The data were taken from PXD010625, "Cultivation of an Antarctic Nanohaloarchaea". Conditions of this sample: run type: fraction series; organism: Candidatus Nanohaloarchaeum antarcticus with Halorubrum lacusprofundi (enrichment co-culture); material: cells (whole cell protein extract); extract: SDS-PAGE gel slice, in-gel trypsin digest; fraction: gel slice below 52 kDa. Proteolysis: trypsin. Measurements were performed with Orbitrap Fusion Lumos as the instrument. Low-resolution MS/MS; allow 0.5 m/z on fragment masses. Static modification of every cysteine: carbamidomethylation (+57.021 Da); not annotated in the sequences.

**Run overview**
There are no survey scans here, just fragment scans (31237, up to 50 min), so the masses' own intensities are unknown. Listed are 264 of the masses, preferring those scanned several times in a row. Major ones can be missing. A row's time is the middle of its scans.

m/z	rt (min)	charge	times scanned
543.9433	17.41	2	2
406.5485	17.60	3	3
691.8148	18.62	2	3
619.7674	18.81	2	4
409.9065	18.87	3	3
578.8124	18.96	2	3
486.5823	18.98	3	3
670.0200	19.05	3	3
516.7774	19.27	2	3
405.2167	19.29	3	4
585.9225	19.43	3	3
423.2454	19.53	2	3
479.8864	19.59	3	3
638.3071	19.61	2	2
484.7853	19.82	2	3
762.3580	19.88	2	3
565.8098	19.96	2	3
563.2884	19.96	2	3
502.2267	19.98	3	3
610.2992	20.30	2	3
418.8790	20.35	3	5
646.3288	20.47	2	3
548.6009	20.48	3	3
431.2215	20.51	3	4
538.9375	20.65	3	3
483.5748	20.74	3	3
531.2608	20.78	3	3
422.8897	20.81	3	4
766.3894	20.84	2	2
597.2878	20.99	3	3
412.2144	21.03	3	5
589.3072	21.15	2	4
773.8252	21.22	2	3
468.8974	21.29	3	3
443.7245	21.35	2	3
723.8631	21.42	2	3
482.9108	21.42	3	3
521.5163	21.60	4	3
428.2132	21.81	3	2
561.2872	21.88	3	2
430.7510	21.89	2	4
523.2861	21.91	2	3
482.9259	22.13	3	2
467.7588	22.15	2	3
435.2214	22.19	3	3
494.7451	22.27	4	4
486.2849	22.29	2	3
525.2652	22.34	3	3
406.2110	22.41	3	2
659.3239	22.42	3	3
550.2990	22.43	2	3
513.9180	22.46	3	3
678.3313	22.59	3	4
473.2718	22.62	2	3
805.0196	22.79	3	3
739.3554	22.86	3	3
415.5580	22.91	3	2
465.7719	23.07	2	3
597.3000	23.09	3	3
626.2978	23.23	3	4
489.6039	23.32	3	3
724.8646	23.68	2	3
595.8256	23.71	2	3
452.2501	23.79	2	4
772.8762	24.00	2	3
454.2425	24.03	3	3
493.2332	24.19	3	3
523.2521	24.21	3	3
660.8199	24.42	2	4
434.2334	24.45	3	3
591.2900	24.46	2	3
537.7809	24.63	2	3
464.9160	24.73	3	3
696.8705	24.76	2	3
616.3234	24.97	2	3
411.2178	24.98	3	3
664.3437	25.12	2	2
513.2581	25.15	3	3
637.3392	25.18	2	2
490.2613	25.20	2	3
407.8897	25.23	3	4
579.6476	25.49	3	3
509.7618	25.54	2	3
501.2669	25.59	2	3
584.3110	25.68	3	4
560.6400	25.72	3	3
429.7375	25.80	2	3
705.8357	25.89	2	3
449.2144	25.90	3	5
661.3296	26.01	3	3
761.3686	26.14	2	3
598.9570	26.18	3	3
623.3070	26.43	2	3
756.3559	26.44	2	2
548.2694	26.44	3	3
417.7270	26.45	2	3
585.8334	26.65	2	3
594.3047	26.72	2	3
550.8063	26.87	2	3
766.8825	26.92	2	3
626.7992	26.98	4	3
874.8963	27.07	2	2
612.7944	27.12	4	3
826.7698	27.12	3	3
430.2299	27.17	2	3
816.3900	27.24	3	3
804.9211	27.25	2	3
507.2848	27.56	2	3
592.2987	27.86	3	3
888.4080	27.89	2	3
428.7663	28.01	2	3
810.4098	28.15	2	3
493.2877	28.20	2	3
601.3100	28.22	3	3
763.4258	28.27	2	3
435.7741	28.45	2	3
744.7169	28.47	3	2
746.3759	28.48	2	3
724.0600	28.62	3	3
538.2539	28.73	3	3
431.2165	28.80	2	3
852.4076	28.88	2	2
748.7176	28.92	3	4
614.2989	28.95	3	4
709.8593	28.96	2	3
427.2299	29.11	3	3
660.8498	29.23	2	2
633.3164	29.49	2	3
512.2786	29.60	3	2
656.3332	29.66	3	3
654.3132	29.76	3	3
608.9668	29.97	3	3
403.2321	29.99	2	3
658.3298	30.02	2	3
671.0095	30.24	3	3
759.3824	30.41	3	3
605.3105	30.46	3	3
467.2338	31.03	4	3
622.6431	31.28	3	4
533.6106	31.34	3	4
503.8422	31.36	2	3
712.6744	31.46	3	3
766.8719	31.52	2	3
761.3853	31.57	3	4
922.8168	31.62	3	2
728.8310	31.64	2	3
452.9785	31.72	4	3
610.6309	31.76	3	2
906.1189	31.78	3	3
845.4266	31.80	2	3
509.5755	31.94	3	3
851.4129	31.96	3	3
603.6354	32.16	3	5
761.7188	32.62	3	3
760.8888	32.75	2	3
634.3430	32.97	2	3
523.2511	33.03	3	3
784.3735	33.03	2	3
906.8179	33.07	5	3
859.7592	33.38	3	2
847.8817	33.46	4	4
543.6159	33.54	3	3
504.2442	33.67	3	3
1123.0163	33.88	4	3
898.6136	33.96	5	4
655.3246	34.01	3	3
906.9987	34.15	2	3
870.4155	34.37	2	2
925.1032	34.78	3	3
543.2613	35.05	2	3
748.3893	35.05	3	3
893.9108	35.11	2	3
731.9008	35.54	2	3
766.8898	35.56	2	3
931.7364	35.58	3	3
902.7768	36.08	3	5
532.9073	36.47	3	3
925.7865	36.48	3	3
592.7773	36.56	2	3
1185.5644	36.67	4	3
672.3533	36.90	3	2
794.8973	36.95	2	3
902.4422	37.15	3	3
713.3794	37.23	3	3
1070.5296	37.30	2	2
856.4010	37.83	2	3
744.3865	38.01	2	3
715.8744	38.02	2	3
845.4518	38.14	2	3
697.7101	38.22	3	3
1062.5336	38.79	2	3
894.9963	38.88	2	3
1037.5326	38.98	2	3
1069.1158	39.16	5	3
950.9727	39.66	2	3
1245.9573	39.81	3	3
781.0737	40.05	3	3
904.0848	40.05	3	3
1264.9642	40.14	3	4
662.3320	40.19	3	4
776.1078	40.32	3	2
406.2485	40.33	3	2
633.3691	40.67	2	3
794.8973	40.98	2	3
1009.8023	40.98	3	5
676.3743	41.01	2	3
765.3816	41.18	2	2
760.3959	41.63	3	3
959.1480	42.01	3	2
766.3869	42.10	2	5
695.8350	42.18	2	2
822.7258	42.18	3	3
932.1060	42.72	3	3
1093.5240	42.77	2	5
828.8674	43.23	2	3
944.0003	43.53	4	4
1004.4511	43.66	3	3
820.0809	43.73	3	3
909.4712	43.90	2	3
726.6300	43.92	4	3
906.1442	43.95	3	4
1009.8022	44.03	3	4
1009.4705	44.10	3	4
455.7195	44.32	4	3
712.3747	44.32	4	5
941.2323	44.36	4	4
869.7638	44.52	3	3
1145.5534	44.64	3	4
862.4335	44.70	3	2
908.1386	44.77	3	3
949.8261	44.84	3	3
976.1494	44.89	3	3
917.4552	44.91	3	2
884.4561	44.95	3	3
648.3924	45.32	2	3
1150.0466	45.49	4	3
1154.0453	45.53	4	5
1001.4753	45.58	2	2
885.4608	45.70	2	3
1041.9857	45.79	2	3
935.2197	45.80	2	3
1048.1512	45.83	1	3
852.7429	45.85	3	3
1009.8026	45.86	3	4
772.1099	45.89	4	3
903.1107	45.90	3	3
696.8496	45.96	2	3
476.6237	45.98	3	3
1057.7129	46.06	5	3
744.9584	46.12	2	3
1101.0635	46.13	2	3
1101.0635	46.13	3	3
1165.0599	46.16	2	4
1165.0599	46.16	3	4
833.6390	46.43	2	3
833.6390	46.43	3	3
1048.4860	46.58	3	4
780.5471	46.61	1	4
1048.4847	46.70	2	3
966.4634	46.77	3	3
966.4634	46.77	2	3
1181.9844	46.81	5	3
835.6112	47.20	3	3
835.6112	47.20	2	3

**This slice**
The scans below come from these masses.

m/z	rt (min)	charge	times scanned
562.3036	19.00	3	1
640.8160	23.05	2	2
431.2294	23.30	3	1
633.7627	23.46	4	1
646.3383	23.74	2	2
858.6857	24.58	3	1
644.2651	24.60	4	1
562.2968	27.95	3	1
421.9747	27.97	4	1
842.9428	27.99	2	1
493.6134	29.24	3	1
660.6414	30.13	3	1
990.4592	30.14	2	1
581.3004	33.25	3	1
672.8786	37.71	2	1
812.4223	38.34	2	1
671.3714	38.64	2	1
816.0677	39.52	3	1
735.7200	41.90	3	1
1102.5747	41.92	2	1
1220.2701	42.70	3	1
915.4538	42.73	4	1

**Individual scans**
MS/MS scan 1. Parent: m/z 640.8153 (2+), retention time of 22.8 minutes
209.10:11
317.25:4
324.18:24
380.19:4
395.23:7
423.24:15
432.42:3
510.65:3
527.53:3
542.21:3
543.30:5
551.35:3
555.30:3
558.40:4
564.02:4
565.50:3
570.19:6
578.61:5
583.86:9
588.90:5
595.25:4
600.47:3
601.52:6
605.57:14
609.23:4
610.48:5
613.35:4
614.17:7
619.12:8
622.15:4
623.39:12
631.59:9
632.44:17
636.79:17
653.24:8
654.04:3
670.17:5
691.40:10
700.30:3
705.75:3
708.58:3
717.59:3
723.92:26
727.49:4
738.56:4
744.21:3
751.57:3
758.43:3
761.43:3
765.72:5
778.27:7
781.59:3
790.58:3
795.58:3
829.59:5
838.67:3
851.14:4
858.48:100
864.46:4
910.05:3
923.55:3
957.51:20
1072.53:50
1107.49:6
Interpretation: AHDVPETVDAAR (very strong, 99%)
Peaks accounted for: b_2 209.10, y_3 317.25, b_3 324.18, a_4 395.23, b_4 423.24, y_11^2 605.57, y_7 761.43, y_8 858.48, y_9 957.51, y_10 1072.53

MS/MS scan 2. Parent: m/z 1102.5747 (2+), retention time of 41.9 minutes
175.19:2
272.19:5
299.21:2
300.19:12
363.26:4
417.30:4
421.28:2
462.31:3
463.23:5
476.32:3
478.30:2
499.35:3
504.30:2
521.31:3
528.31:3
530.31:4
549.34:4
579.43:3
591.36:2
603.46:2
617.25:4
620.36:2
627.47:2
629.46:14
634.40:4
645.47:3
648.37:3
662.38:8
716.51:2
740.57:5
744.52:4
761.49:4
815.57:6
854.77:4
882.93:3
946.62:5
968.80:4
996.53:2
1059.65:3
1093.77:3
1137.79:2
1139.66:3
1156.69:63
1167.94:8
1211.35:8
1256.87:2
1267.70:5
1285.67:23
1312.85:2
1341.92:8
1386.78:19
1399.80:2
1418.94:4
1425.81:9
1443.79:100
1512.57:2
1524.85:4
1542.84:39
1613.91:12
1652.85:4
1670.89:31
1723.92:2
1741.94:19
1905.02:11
Interpretation: IWYAGAVGTEPLMADVILER (very strong, 99%)
Peaks accounted for: y_1 175.19, a_2 272.19, b_2 300.19, y_3 417.30, b_3 463.23, y_4 530.31, b_5 591.36, y_5 629.46, a_6 634.40, b_6 662.38, y_6 744.52, b_7 761.49, y_7 815.57, y_8 946.62, y_9 1059.65, prec-18^2 1093.77, y_10-17 1139.66, y_10 1156.69, y_11-18 1267.70, y_11 1285.67, y_12 1386.78, y_13-18 1425.81, y_13 1443.79, y_14-18 1524.85, y_14 1542.84, y_15 1613.91, y_16-18 1652.85, y_16 1670.89, y_17-18 1723.92, y_17 1741.94, y_18 1905.02

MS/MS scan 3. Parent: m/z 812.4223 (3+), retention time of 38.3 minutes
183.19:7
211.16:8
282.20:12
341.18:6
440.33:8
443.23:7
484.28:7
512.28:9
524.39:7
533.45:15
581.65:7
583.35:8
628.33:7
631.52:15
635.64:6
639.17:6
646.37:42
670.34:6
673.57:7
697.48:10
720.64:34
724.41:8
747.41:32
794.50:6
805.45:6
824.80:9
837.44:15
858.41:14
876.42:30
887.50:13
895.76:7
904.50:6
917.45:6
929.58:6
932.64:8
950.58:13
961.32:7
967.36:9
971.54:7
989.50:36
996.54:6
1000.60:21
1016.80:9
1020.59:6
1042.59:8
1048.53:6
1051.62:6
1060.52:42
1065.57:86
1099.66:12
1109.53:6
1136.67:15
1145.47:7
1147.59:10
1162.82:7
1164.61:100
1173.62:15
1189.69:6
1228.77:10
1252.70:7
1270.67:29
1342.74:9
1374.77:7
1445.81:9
Interpretation: FLNHPDLIDVPLALETPTEDGK as its M+1 isotope (very strong, 99%)
Peaks accounted for: a_4 484.28, b_4 512.28, b_9^2 533.45, y_6-18 628.33, b_11^2 631.52, y_6 646.37, b_6 724.41, y_7 747.41, b_7 837.44, y_8-18 858.41, y_8 876.42, y_17-18^2 904.50, b_8 950.58, y_9-18 971.54, y_9 989.50, y_10-18 1042.59, b_9-17 1048.53, y_10 1060.52, b_9 1065.57, a_10 1136.67, b_10-17 1147.59, b_10 1164.61, y_11 1173.62, y_12-18 1252.70, y_12 1270.67, b_12 1374.77, b_13 1445.81

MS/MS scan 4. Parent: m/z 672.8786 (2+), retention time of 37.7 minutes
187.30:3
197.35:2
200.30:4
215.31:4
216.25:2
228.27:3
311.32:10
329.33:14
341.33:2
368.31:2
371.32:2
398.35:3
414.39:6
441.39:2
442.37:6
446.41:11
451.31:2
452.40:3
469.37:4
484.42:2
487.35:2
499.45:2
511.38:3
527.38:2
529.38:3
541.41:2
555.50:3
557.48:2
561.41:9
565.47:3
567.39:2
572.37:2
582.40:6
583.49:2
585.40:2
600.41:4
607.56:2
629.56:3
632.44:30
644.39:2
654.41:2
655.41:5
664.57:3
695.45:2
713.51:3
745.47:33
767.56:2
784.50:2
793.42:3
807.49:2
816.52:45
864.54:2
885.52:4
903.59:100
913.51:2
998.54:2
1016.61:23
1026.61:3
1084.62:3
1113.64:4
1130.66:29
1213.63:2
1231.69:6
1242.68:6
Interpretation: LTNLSAIADALSR (very strong, 99%)
Peaks accounted for: a_2 187.30, b_2 215.31, b_3-18 311.32, b_3 329.33, a_4 414.39, b_4 442.37, y_4 446.41, y_9^2 452.40, b_5-18 511.38, b_5 529.38, y_5 561.41, b_6-18 582.40, b_6 600.41, y_6 632.44, b_7-18 695.45, b_7 713.51, y_7 745.47, b_8-17 767.56, b_8 784.50, y_8 816.52, y_9-18 885.52, y_9 903.59, y_10 1016.61, y_11-17 1113.64, y_11 1130.66, y_12 1231.69

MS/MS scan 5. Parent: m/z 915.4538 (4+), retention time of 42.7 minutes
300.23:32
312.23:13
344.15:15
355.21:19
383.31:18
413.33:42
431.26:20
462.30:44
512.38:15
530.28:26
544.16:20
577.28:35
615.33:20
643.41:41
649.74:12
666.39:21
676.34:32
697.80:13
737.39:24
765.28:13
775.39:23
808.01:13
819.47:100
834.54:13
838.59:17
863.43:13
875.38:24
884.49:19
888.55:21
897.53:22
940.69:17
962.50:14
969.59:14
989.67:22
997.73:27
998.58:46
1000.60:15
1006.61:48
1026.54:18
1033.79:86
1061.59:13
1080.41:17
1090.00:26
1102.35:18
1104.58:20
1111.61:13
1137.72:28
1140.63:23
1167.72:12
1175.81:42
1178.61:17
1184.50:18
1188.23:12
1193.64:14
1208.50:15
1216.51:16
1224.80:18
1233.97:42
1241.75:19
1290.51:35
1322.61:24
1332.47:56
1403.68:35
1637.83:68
Interpretation: IWLMVPAGEPVDATLADLEPHLDADDVVVDGGNSK (very strong, 99%)
Peaks accounted for: b_2 300.23, b_3 413.33, y_5 462.30, y_6 577.28, b_5 643.41, y_7 676.34, y_8 775.39, y_16^2 819.47, y_18^2 940.69, a_9 969.59, y_10 or y_19-17^2 989.67, y_30^3 1006.61, y_20^2 1033.79, y_21^2 1090.00, y_11 1104.58, y_22^2 1140.63, b_11 1193.64, y_24-18^2 1224.80, y_24^2 1233.97, y_13 1290.51, y_14 1403.68, y_16 1637.83

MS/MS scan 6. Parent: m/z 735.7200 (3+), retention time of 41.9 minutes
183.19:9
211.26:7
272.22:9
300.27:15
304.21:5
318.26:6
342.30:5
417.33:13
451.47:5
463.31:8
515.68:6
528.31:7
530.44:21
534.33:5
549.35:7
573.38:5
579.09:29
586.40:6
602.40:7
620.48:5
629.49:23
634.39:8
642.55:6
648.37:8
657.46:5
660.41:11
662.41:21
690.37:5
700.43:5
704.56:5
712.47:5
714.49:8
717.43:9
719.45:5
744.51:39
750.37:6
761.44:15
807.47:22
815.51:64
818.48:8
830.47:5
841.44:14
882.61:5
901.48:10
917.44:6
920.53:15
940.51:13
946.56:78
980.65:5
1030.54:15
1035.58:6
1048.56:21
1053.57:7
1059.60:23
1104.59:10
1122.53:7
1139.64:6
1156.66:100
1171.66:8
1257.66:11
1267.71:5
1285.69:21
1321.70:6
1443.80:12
Interpretation: IWYAGAVGTEPLMADVILER as its M+1 isotope (very strong, 99%)
Peaks accounted for: a_2 272.22, b_2 300.27, y_2 304.21, y_3 417.33, b_3 463.31, y_4 530.44, b_4 534.33, y_10^2 579.09, y_5 629.49, b_6 662.41, y_6 744.51, b_7 761.44, y_15^2 807.47, y_7 815.51, b_8 818.48, b_9-18 901.48, y_8 946.56, b_10-18 1030.54, b_10 1048.56, y_9 1059.60, y_10-17 1139.64, y_10 1156.66, y_11-18 1267.71, y_11 1285.69, y_13 1443.80

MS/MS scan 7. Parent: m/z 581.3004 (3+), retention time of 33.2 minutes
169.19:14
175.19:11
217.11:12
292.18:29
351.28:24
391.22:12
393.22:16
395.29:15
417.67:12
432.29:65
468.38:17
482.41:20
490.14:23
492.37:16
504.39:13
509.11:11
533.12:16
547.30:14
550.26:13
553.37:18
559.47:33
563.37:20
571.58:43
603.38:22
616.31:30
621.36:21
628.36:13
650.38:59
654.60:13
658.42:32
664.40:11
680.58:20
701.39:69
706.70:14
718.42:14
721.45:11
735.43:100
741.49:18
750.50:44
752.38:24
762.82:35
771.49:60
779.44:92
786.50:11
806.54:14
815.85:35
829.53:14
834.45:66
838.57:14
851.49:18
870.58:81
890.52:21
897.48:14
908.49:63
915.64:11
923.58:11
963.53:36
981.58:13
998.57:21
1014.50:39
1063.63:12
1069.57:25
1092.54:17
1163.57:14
Interpretation: ALHAVENVEEAFGVTR (very strong, 99%)
Peaks accounted for: y_1 175.19, b_4 393.22, b_8^2 417.67, y_4 432.29, b_9^2 482.41, b_5 492.37, y_9^2 504.39, b_6-18 603.38, b_6 621.36, y_6 650.38, b_7-17 718.42, b_7 735.43, y_7 779.44, b_8 834.45, y_8 908.49, b_9 963.53, b_10 1092.54, b_11 1163.57

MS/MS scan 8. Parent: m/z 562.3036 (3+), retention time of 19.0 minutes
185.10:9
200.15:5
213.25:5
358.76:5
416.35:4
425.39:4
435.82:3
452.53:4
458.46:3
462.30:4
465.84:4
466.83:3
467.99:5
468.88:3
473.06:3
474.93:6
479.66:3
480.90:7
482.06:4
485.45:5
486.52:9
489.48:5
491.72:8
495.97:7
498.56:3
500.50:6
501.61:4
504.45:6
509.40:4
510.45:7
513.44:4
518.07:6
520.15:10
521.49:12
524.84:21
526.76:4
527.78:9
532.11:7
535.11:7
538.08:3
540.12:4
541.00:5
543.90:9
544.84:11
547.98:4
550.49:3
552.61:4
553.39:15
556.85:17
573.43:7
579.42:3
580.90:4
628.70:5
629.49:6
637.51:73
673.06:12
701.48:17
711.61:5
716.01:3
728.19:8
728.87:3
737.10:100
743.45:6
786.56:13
Interpretation: IVAKPSEEDEQRRK (very strong, 98%)
Peaks accounted for: a_2 185.10, b_2 213.25, b_5 509.40, y_13^3 524.84, y_10^2 637.51, y_11^2 701.48, y_12^2 737.10, y_13^2 786.56

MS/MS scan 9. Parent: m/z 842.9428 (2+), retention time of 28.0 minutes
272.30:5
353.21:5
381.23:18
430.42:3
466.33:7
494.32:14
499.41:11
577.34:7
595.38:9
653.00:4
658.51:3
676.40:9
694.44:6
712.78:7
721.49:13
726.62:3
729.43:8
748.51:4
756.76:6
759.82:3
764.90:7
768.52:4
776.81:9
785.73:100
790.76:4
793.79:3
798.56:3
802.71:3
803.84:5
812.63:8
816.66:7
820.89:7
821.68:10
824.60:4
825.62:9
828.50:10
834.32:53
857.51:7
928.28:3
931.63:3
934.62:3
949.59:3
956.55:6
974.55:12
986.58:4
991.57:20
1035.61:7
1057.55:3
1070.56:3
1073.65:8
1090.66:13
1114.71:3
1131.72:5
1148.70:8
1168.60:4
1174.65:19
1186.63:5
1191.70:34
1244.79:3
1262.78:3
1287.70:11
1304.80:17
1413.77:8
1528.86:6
Interpretation: DGAHLTVYVTEARPR (very strong, 99%)
Peaks accounted for: y_2 272.30, a_4 353.21, b_4 381.23, a_5 466.33, b_5 494.32, y_4 499.41, b_6-18 577.34, b_6 595.38, y_11^2 653.00, b_7-18 676.40, b_7 694.44, y_12^2 721.49, y_6 729.43, y_14^2 785.73, y_7 828.50, prec-18^2 834.32, b_8 857.51, b_9 956.55, y_8-17 974.55, y_8 991.57, b_10 1057.55, y_9-17 1073.65, y_9 1090.66, b_11-18 1168.60, y_10-17 1174.65, b_11 1186.63, y_10 1191.70, y_11-17 1287.70, y_11 1304.80, b_13 1413.77

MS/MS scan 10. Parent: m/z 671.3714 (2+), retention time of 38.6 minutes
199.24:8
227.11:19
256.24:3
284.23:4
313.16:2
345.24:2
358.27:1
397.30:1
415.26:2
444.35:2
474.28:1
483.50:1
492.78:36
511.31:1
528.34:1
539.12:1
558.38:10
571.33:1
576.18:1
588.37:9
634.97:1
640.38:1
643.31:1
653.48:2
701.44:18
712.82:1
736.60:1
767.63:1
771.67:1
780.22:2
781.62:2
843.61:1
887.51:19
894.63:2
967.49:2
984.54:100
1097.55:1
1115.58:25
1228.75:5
Interpretation: ILMPWINEGIR (strong, 95%)
Peaks accounted for: a_2 199.24, b_2 227.11, y_3 345.24, y_4 474.28, y_8^2 492.78, y_9^2 558.38, y_5 588.37, y_6 701.44, y_7 887.51, y_8 984.54, y_9 1115.58, y_10 1228.75

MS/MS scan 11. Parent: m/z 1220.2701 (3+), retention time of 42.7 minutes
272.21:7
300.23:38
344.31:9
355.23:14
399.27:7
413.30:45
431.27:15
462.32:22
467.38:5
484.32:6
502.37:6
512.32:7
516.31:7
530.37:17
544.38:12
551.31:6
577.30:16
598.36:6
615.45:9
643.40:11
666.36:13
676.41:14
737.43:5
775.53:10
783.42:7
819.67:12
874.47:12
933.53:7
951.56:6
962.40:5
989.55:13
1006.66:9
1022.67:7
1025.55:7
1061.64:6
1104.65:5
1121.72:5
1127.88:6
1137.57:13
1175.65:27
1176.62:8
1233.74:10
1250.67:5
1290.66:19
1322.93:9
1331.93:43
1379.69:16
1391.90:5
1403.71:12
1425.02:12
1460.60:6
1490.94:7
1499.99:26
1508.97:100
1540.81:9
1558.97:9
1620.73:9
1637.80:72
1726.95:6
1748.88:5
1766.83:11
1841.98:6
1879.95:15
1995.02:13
The same neutral mass as scan 5, in a different charge state and at about the same time. Shared peaks include scan 5's y_6, y_7, y_8, y_11, y_13, y_14, y_16 and y_16^2.
Interpretation: IWLMVPAGEPVDATLADLEPHLDADDVVVDGGNSK (very strong, 99%)
Peaks accounted for: a_2 272.21, b_2 300.23, b_3 413.30, y_5 462.32, a_4 516.31, b_4 544.38, y_6 577.30, a_5 615.45, b_5 643.40, y_7 676.41, y_8 775.53, a_7 783.42, y_16^2 819.67, y_9 874.47, y_10 989.55, y_11 1104.65, y_12 1175.65, y_12 13C 1176.62, y_24^2 or b_23-18^2 1233.74, y_13 1290.66, y_26-18^2 1322.93, y_26^2 1331.93, b_13 1379.69, y_14 1403.71, y_28^2 1425.02, y_30-18^2 1499.99, y_30^2 1508.97, y_15 1540.81, y_16-17 1620.73, y_16 1637.80, y_17-18 1748.88, y_17 1766.83, y_18 1879.95, y_19 1995.02

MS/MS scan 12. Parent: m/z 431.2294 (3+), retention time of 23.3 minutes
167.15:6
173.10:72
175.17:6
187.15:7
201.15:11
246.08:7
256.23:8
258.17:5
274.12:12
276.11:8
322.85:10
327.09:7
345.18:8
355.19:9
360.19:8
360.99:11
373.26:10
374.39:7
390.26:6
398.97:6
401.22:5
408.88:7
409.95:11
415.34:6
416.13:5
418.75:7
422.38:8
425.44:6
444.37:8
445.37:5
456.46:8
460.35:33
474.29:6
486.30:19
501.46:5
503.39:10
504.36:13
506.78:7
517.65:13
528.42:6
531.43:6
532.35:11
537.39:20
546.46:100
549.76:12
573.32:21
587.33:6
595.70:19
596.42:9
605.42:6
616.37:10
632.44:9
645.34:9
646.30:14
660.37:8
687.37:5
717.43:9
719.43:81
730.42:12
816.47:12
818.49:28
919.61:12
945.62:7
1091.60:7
Interpretation: TVGDTVSKEVEK (very strong, 99%)
Peaks accounted for: a_2 173.10, b_2 201.15, y_2 276.11, a_4 345.18, b_4-18 355.19, y_6^2 360.19, b_4 373.26, y_7^2 409.95, y_8^2 460.35, b_5 474.29, y_4-18 486.30, y_4 504.36, y_9^2 517.65, y_10-18^2 537.39, y_10^2 546.46, b_6 or b_11^2 573.32, y_11^2 595.70, y_5 632.44, b_7 660.37, y_6 719.43, y_7 818.49, y_8 919.61, y_10 1091.60

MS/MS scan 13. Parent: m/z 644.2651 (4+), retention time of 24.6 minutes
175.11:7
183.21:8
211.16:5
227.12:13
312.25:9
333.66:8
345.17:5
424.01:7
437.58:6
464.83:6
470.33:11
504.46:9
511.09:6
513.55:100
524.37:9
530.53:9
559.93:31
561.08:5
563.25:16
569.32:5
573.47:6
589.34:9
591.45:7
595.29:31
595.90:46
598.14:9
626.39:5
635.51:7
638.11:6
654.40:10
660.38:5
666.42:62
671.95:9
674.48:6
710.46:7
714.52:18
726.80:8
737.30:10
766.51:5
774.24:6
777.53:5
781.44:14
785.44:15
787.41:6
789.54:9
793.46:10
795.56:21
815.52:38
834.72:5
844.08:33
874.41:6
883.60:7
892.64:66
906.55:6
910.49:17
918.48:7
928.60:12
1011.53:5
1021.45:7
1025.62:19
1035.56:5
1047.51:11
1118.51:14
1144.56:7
Interpretation: [+42.0106]-SDSDDGGDPPHEEFHEDPVGHTR (very strong, 99%)
Peaks accounted for: y_1 175.11, b_2-18 227.12, y_4 470.33, y_9^2 524.37, y_14^3 563.25, y_5 569.32, y_15^3 595.29, b_12^2 626.39, y_6 666.42, y_18^3 671.95, y_12^2 726.80, y_7 781.44, y_13^2 795.56, y_14^2 844.08, y_15^2 892.64, y_8 910.49, y_9 1047.51

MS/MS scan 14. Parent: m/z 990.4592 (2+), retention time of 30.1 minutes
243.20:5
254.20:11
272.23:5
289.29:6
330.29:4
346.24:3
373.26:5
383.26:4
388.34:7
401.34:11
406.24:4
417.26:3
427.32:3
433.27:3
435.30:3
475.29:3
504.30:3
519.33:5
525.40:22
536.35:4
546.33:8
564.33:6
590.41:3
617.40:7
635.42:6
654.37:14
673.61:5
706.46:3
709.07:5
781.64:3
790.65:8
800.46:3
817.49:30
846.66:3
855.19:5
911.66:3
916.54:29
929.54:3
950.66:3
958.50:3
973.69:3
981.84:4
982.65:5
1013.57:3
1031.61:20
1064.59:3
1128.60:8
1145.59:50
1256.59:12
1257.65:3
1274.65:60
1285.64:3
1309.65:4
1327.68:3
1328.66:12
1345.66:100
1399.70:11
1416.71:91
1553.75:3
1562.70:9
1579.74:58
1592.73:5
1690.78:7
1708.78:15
Interpretation: ASLEYAAENDVYEHVNR (very strong, 99%)
Peaks accounted for: b_3-18 254.20, y_2 289.29, a_4 373.26, b_4-18 383.26, y_3 388.34, b_4 401.34, y_4 525.40, a_5 536.35, b_5-18 546.33, b_5 564.33, b_6-18 617.40, b_6 635.42, y_5 654.37, y_11^2 673.61, b_7 706.46, y_12^2 709.07, y_13^2 790.65, y_6-17 800.46, y_6 817.49, y_14^2 855.19, y_15^2 911.66, y_7 916.54, y_8-18 1013.57, y_8 1031.61, b_10 1064.59, y_9-17 1128.60, y_9 1145.59, y_10-18 1256.59, y_10 1274.65, b_12-17 1309.65, y_11-18 1327.68, y_11-17 1328.66, y_11 1345.66, y_12-17 1399.70, y_12 1416.71, y_13-17 1562.70, y_13 1579.74, b_14 1592.73, y_14-18 1690.78, y_14 1708.78

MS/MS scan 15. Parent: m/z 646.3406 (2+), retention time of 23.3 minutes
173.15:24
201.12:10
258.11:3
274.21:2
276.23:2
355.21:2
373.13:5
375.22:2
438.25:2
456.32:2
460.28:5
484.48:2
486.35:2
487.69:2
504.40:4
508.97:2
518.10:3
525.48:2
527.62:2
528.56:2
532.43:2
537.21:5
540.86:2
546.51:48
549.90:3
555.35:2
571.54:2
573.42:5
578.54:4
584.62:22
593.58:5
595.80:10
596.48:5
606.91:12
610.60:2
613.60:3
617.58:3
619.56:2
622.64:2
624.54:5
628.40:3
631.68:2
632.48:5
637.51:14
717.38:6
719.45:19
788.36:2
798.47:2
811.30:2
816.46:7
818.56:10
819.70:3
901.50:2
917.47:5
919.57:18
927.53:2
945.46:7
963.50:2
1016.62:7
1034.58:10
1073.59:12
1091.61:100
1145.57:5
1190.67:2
Same neutral mass as scan 12, at another charge and at about the same time. The peaks in common include that scan's y_5, y_6, y_7, y_8, y_8^2, y_10, y_10^2 and y_11^2.
Interpretation: TVGDTVSKEVEK (very strong, 99%)
Peaks accounted for: a_2 173.15, b_2 201.12, y_2 276.23, b_4-18 355.21, b_4 373.13, y_3 375.22, b_5-18 456.32, y_8^2 460.28, y_4-18 486.35, y_4 504.40, y_10^2 546.51, b_6-18 555.35, b_6 573.42, y_11^2 595.80, y_5 632.48, prec-18^2 637.51, y_6 719.45, b_8 788.36, y_7 818.56, y_7 13C 819.70, y_8-18 901.50, b_9 917.47, y_8 919.57, y_9 1034.58, y_10-18 1073.59, y_10 1091.61, b_11 1145.57, y_11 1190.67

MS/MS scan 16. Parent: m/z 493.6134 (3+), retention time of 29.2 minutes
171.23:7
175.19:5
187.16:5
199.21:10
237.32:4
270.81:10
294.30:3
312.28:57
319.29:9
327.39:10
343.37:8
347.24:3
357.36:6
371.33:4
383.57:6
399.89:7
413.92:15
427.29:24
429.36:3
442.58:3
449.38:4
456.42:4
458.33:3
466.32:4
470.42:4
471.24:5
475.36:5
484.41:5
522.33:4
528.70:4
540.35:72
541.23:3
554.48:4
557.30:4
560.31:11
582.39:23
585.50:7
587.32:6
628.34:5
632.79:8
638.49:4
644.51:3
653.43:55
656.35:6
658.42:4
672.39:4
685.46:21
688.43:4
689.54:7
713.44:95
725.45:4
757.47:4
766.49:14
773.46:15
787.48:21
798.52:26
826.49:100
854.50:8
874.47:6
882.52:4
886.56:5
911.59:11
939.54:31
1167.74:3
Interpretation: TLRPGGMLIIDHR (very strong, 99%)
Peaks accounted for: y_1 175.19, a_2 187.16, y_4^2 270.81, y_2 312.28, y_8^3 319.29, y_5^2 327.39, a_3 343.37, b_7^2 357.36, b_3 371.33, b_8^2 413.92, y_3 427.29, y_7^2 449.38, b_9^2 470.42, y_4-18 522.33, y_4 540.35, y_4 13C 541.23, b_6 582.39, y_5 653.43, a_7 685.46, y_12^2 689.54, b_7 713.44, y_6 766.49, a_8 798.52, b_8 826.49, a_9 911.59, b_9 939.54, b_11 1167.74

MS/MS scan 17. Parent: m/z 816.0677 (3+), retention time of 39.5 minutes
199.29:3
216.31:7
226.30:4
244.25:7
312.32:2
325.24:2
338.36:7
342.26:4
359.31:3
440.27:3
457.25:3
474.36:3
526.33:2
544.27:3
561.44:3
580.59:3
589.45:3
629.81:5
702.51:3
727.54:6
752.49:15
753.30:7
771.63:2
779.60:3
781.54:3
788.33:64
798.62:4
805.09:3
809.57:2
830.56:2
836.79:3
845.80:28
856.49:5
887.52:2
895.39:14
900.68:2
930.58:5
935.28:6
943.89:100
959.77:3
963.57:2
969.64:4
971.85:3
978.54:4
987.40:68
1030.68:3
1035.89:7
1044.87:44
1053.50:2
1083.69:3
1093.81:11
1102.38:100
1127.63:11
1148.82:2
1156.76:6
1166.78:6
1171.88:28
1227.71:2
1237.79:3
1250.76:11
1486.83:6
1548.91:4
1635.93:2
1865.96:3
Interpretation: NEDDSPVDAPRPALIEFLEYR (very strong, 99%)
Peaks accounted for: a_2 216.31, b_2-18 226.30, b_2 244.25, y_2 338.36, b_3-17 342.26, b_3 359.31, b_4-17 457.25, b_4 474.36, b_5-17 544.27, b_5 561.44, y_4 580.59, y_5 727.54, y_12^2 752.49, y_13^2 788.33, y_14^2 845.80, y_6 856.49, y_15^2 895.39, y_16^2 943.89, y_7 969.64, y_17^2 987.40, y_18^2 1044.87, y_19^2 1102.38, b_20-18^2 1127.63, y_20^2 1166.78, y_10 1250.76

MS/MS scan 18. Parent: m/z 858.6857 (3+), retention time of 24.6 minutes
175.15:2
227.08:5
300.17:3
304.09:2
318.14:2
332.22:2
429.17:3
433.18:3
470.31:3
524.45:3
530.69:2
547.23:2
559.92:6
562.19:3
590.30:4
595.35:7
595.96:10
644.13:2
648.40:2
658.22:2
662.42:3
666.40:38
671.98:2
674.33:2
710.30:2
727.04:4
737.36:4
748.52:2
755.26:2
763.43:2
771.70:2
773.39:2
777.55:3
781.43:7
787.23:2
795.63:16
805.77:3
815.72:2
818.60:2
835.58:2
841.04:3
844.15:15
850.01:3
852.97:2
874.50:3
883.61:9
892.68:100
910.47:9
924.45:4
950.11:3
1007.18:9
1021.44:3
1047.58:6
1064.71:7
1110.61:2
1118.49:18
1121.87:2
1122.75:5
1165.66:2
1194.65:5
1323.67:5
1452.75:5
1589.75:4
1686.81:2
Same neutral mass as scan 13, at another charge and at about the same time. Shared peaks include scan 13's y_7, y_8, y_9, y_9^2, y_12^2, y_13^2, y_14^2 and y_15^2.
Interpretation: [+42.0106]-SDSDDGGDPPHEEFHEDPVGHTR (very strong, 99%)
Peaks accounted for: y_1 175.15, b_2-18 227.08, a_3 304.09, b_3 332.22, b_4-18 429.17, y_4 470.31, y_9^2 524.45, b_5 562.19, b_7-18 658.22, y_11^2 662.42, y_6 666.40, y_12^2 727.04, y_7-18 763.43, y_7 781.43, y_13^2 795.63, y_14^2 844.15, y_15-18^2 883.61, y_15^2 892.68, y_8 910.47, y_16^2 950.11, y_18^2 1007.18, y_9 1047.58, y_19^2 1064.71, y_21^2 1165.66, y_10 1194.65, y_11 1323.67, y_12 1452.75, y_13 1589.75, y_14 1686.81

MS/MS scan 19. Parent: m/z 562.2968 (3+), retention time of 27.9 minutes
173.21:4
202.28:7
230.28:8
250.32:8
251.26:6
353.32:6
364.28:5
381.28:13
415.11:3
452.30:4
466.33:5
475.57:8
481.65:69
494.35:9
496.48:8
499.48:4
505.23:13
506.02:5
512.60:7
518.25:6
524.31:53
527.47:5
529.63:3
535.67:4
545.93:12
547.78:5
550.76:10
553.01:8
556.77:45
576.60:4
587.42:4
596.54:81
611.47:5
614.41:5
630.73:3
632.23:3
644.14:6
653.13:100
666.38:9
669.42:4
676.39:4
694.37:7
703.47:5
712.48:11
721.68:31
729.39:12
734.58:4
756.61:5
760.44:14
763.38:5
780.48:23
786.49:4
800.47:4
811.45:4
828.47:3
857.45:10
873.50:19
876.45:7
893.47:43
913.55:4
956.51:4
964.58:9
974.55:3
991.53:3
The same neutral mass as scan 9, in a different charge state and at about the same time. The peaks in common include scan 9's b_8, b_9, y_4, y_6, y_7, y_8, y_11^2 and y_12^2.
Interpretation: DGAHLTVYVTEARPR (very strong, 99%)
Peaks accounted for: b_2 173.21, y_4^2 250.32, b_4 381.28, y_12^3 481.65, b_5 494.35, y_8^2 496.48, y_4 499.48, y_13^3 505.23, y_14^3 524.31, y_9^2 545.93, prec-18^3 556.77, y_10^2 596.54, y_11^2 653.13, b_7 694.37, y_6-17 or y_12-18^2 712.48, y_12^2 721.68, y_6 729.39, y_7 828.47, b_8 857.45, b_9 956.51, y_8 991.53

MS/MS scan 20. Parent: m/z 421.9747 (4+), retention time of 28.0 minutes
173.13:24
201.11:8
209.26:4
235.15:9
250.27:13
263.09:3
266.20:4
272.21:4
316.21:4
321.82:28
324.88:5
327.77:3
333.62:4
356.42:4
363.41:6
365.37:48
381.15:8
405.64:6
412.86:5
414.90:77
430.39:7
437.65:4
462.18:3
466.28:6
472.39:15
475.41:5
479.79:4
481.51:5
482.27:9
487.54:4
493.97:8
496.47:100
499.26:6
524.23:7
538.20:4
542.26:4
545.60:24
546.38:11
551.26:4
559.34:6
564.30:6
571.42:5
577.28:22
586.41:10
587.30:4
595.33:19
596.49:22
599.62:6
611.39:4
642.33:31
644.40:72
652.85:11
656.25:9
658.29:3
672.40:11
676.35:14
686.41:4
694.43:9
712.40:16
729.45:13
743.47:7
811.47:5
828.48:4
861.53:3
The same neutral mass as scan 19, at another charge and at about the same time. The peaks in common include that scan's b_7, y_4, y_4^2, y_6, y_7, y_8^2, y_10^2 and y_11^2.
Interpretation: DGAHLTVYVTEARPR (very strong, 99%)
Peaks accounted for: b_2 173.13, y_4^2 250.27, y_2 272.21, y_6^2 365.37, b_4 381.15, y_7^2 414.90, y_4-17 482.27, y_8^2 496.47, y_4 499.26, b_6-18 577.28, b_6 595.33, y_10^2 596.49, y_5-17 611.39, y_11^2 652.85, b_7-18 676.35, b_7 694.43, y_6-17 or y_12-18^2 712.40, y_6 729.45, y_7 828.48

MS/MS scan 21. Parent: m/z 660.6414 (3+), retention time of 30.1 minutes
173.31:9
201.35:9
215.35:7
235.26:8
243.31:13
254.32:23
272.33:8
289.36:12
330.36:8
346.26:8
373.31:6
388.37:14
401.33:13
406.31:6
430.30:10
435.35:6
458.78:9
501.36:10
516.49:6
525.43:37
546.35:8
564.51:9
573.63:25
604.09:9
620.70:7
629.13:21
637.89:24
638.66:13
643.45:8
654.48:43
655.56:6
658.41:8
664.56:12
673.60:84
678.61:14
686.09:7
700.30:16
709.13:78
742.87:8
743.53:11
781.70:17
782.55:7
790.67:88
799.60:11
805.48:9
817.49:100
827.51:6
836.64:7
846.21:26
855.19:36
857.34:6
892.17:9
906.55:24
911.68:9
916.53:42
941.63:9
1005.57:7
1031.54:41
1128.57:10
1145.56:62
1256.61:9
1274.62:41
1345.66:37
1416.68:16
Same neutral mass as scan 14, in a different charge state and at about the same time. Shared peaks include that scan's y_10, y_11, y_11^2, y_12, y_12^2, y_13^2, y_14^2 and y_15^2.
Interpretation: ASLEYAAENDVYEHVNR (very strong, 99%)
Peaks accounted for: b_4^2 201.35, y_2 289.36, a_4 373.31, y_3 388.37, b_4 401.33, y_7^2 458.78, y_8^2 516.49, y_4 525.43, b_5-18 546.35, y_9^2 or b_11-18^2 573.63, y_10^2 637.89, y_5 654.48, y_5 13C 655.56, y_11^2 673.60, y_12^2 709.13, y_13^2 790.67, y_6 817.49, y_14^2 855.19, y_15^2 911.68, y_7 916.53, y_8 1031.54, y_9-17 1128.57, y_9 1145.56, y_10-18 1256.61, y_10 1274.62, y_11 1345.66, y_12 1416.68

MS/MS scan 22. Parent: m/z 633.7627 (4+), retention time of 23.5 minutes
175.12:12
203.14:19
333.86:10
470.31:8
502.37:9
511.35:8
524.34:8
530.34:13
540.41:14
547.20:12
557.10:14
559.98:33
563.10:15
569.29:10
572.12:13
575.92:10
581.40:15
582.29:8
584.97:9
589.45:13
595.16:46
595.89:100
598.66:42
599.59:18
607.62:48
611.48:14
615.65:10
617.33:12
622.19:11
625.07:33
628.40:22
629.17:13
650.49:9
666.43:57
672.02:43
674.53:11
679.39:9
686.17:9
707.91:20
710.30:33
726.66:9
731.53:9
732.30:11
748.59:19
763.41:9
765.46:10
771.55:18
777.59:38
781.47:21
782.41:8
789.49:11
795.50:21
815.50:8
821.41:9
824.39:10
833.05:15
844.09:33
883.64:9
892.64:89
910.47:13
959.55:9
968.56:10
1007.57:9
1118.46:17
Compared with scan 13, this peptide measures about 42.01 Da lighter. The peaks in common include scan 13's y_6, y_7, y_8, y_9^2, y_13^2, y_14^2, y_15^2 and y_18^3.
Interpretation: SDSDDGGDPPHEEFHEDPVGHTR (very strong, 99%)
Peaks accounted for: y_1 or a_2 175.12, b_2 203.14, y_6^2 333.86, y_4 470.31, y_9^2 524.34, y_5 569.29, y_6 666.43, y_18^3 672.02, y_19^3 710.30, y_20^3 748.59, y_7-18 763.41, y_21^3 777.59, y_7 781.47, y_7 13C 782.41, y_13^2 795.50, y_14^2 844.09, y_15^2 892.64, y_8 910.47

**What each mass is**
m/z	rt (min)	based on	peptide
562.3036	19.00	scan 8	IVAKPSEEDEQRRK
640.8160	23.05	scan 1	AHDVPETVDAAR
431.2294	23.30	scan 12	TVGDTVSKEVEK
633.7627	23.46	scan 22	SDSDDGGDPPHEEFHEDPVGHTR
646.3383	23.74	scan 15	TVGDTVSKEVEK
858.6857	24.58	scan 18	[+42.0106]-SDSDDGGDPPHEEFHEDPVGHTR
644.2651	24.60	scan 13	[+42.0106]-SDSDDGGDPPHEEFHEDPVGHTR
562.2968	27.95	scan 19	DGAHLTVYVTEARPR
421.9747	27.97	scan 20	DGAHLTVYVTEARPR
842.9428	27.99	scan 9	DGAHLTVYVTEARPR
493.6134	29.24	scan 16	TLRPGGMLIIDHR
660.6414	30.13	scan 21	ASLEYAAENDVYEHVNR
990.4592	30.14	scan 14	ASLEYAAENDVYEHVNR
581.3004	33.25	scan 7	ALHAVENVEEAFGVTR
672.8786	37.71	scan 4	LTNLSAIADALSR
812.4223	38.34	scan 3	FLNHPDLIDVPLALETPTEDGK as its M+1 isotope
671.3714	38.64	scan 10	ILMPWINEGIR
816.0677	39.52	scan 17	NEDDSPVDAPRPALIEFLEYR
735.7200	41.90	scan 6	IWYAGAVGTEPLMADVILER as its M+1 isotope
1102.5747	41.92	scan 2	IWYAGAVGTEPLMADVILER
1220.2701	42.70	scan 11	IWLMVPAGEPVDATLADLEPHLDADDVVVDGGNSK
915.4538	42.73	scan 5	IWLMVPAGEPVDATLADLEPHLDADDVVVDGGNSK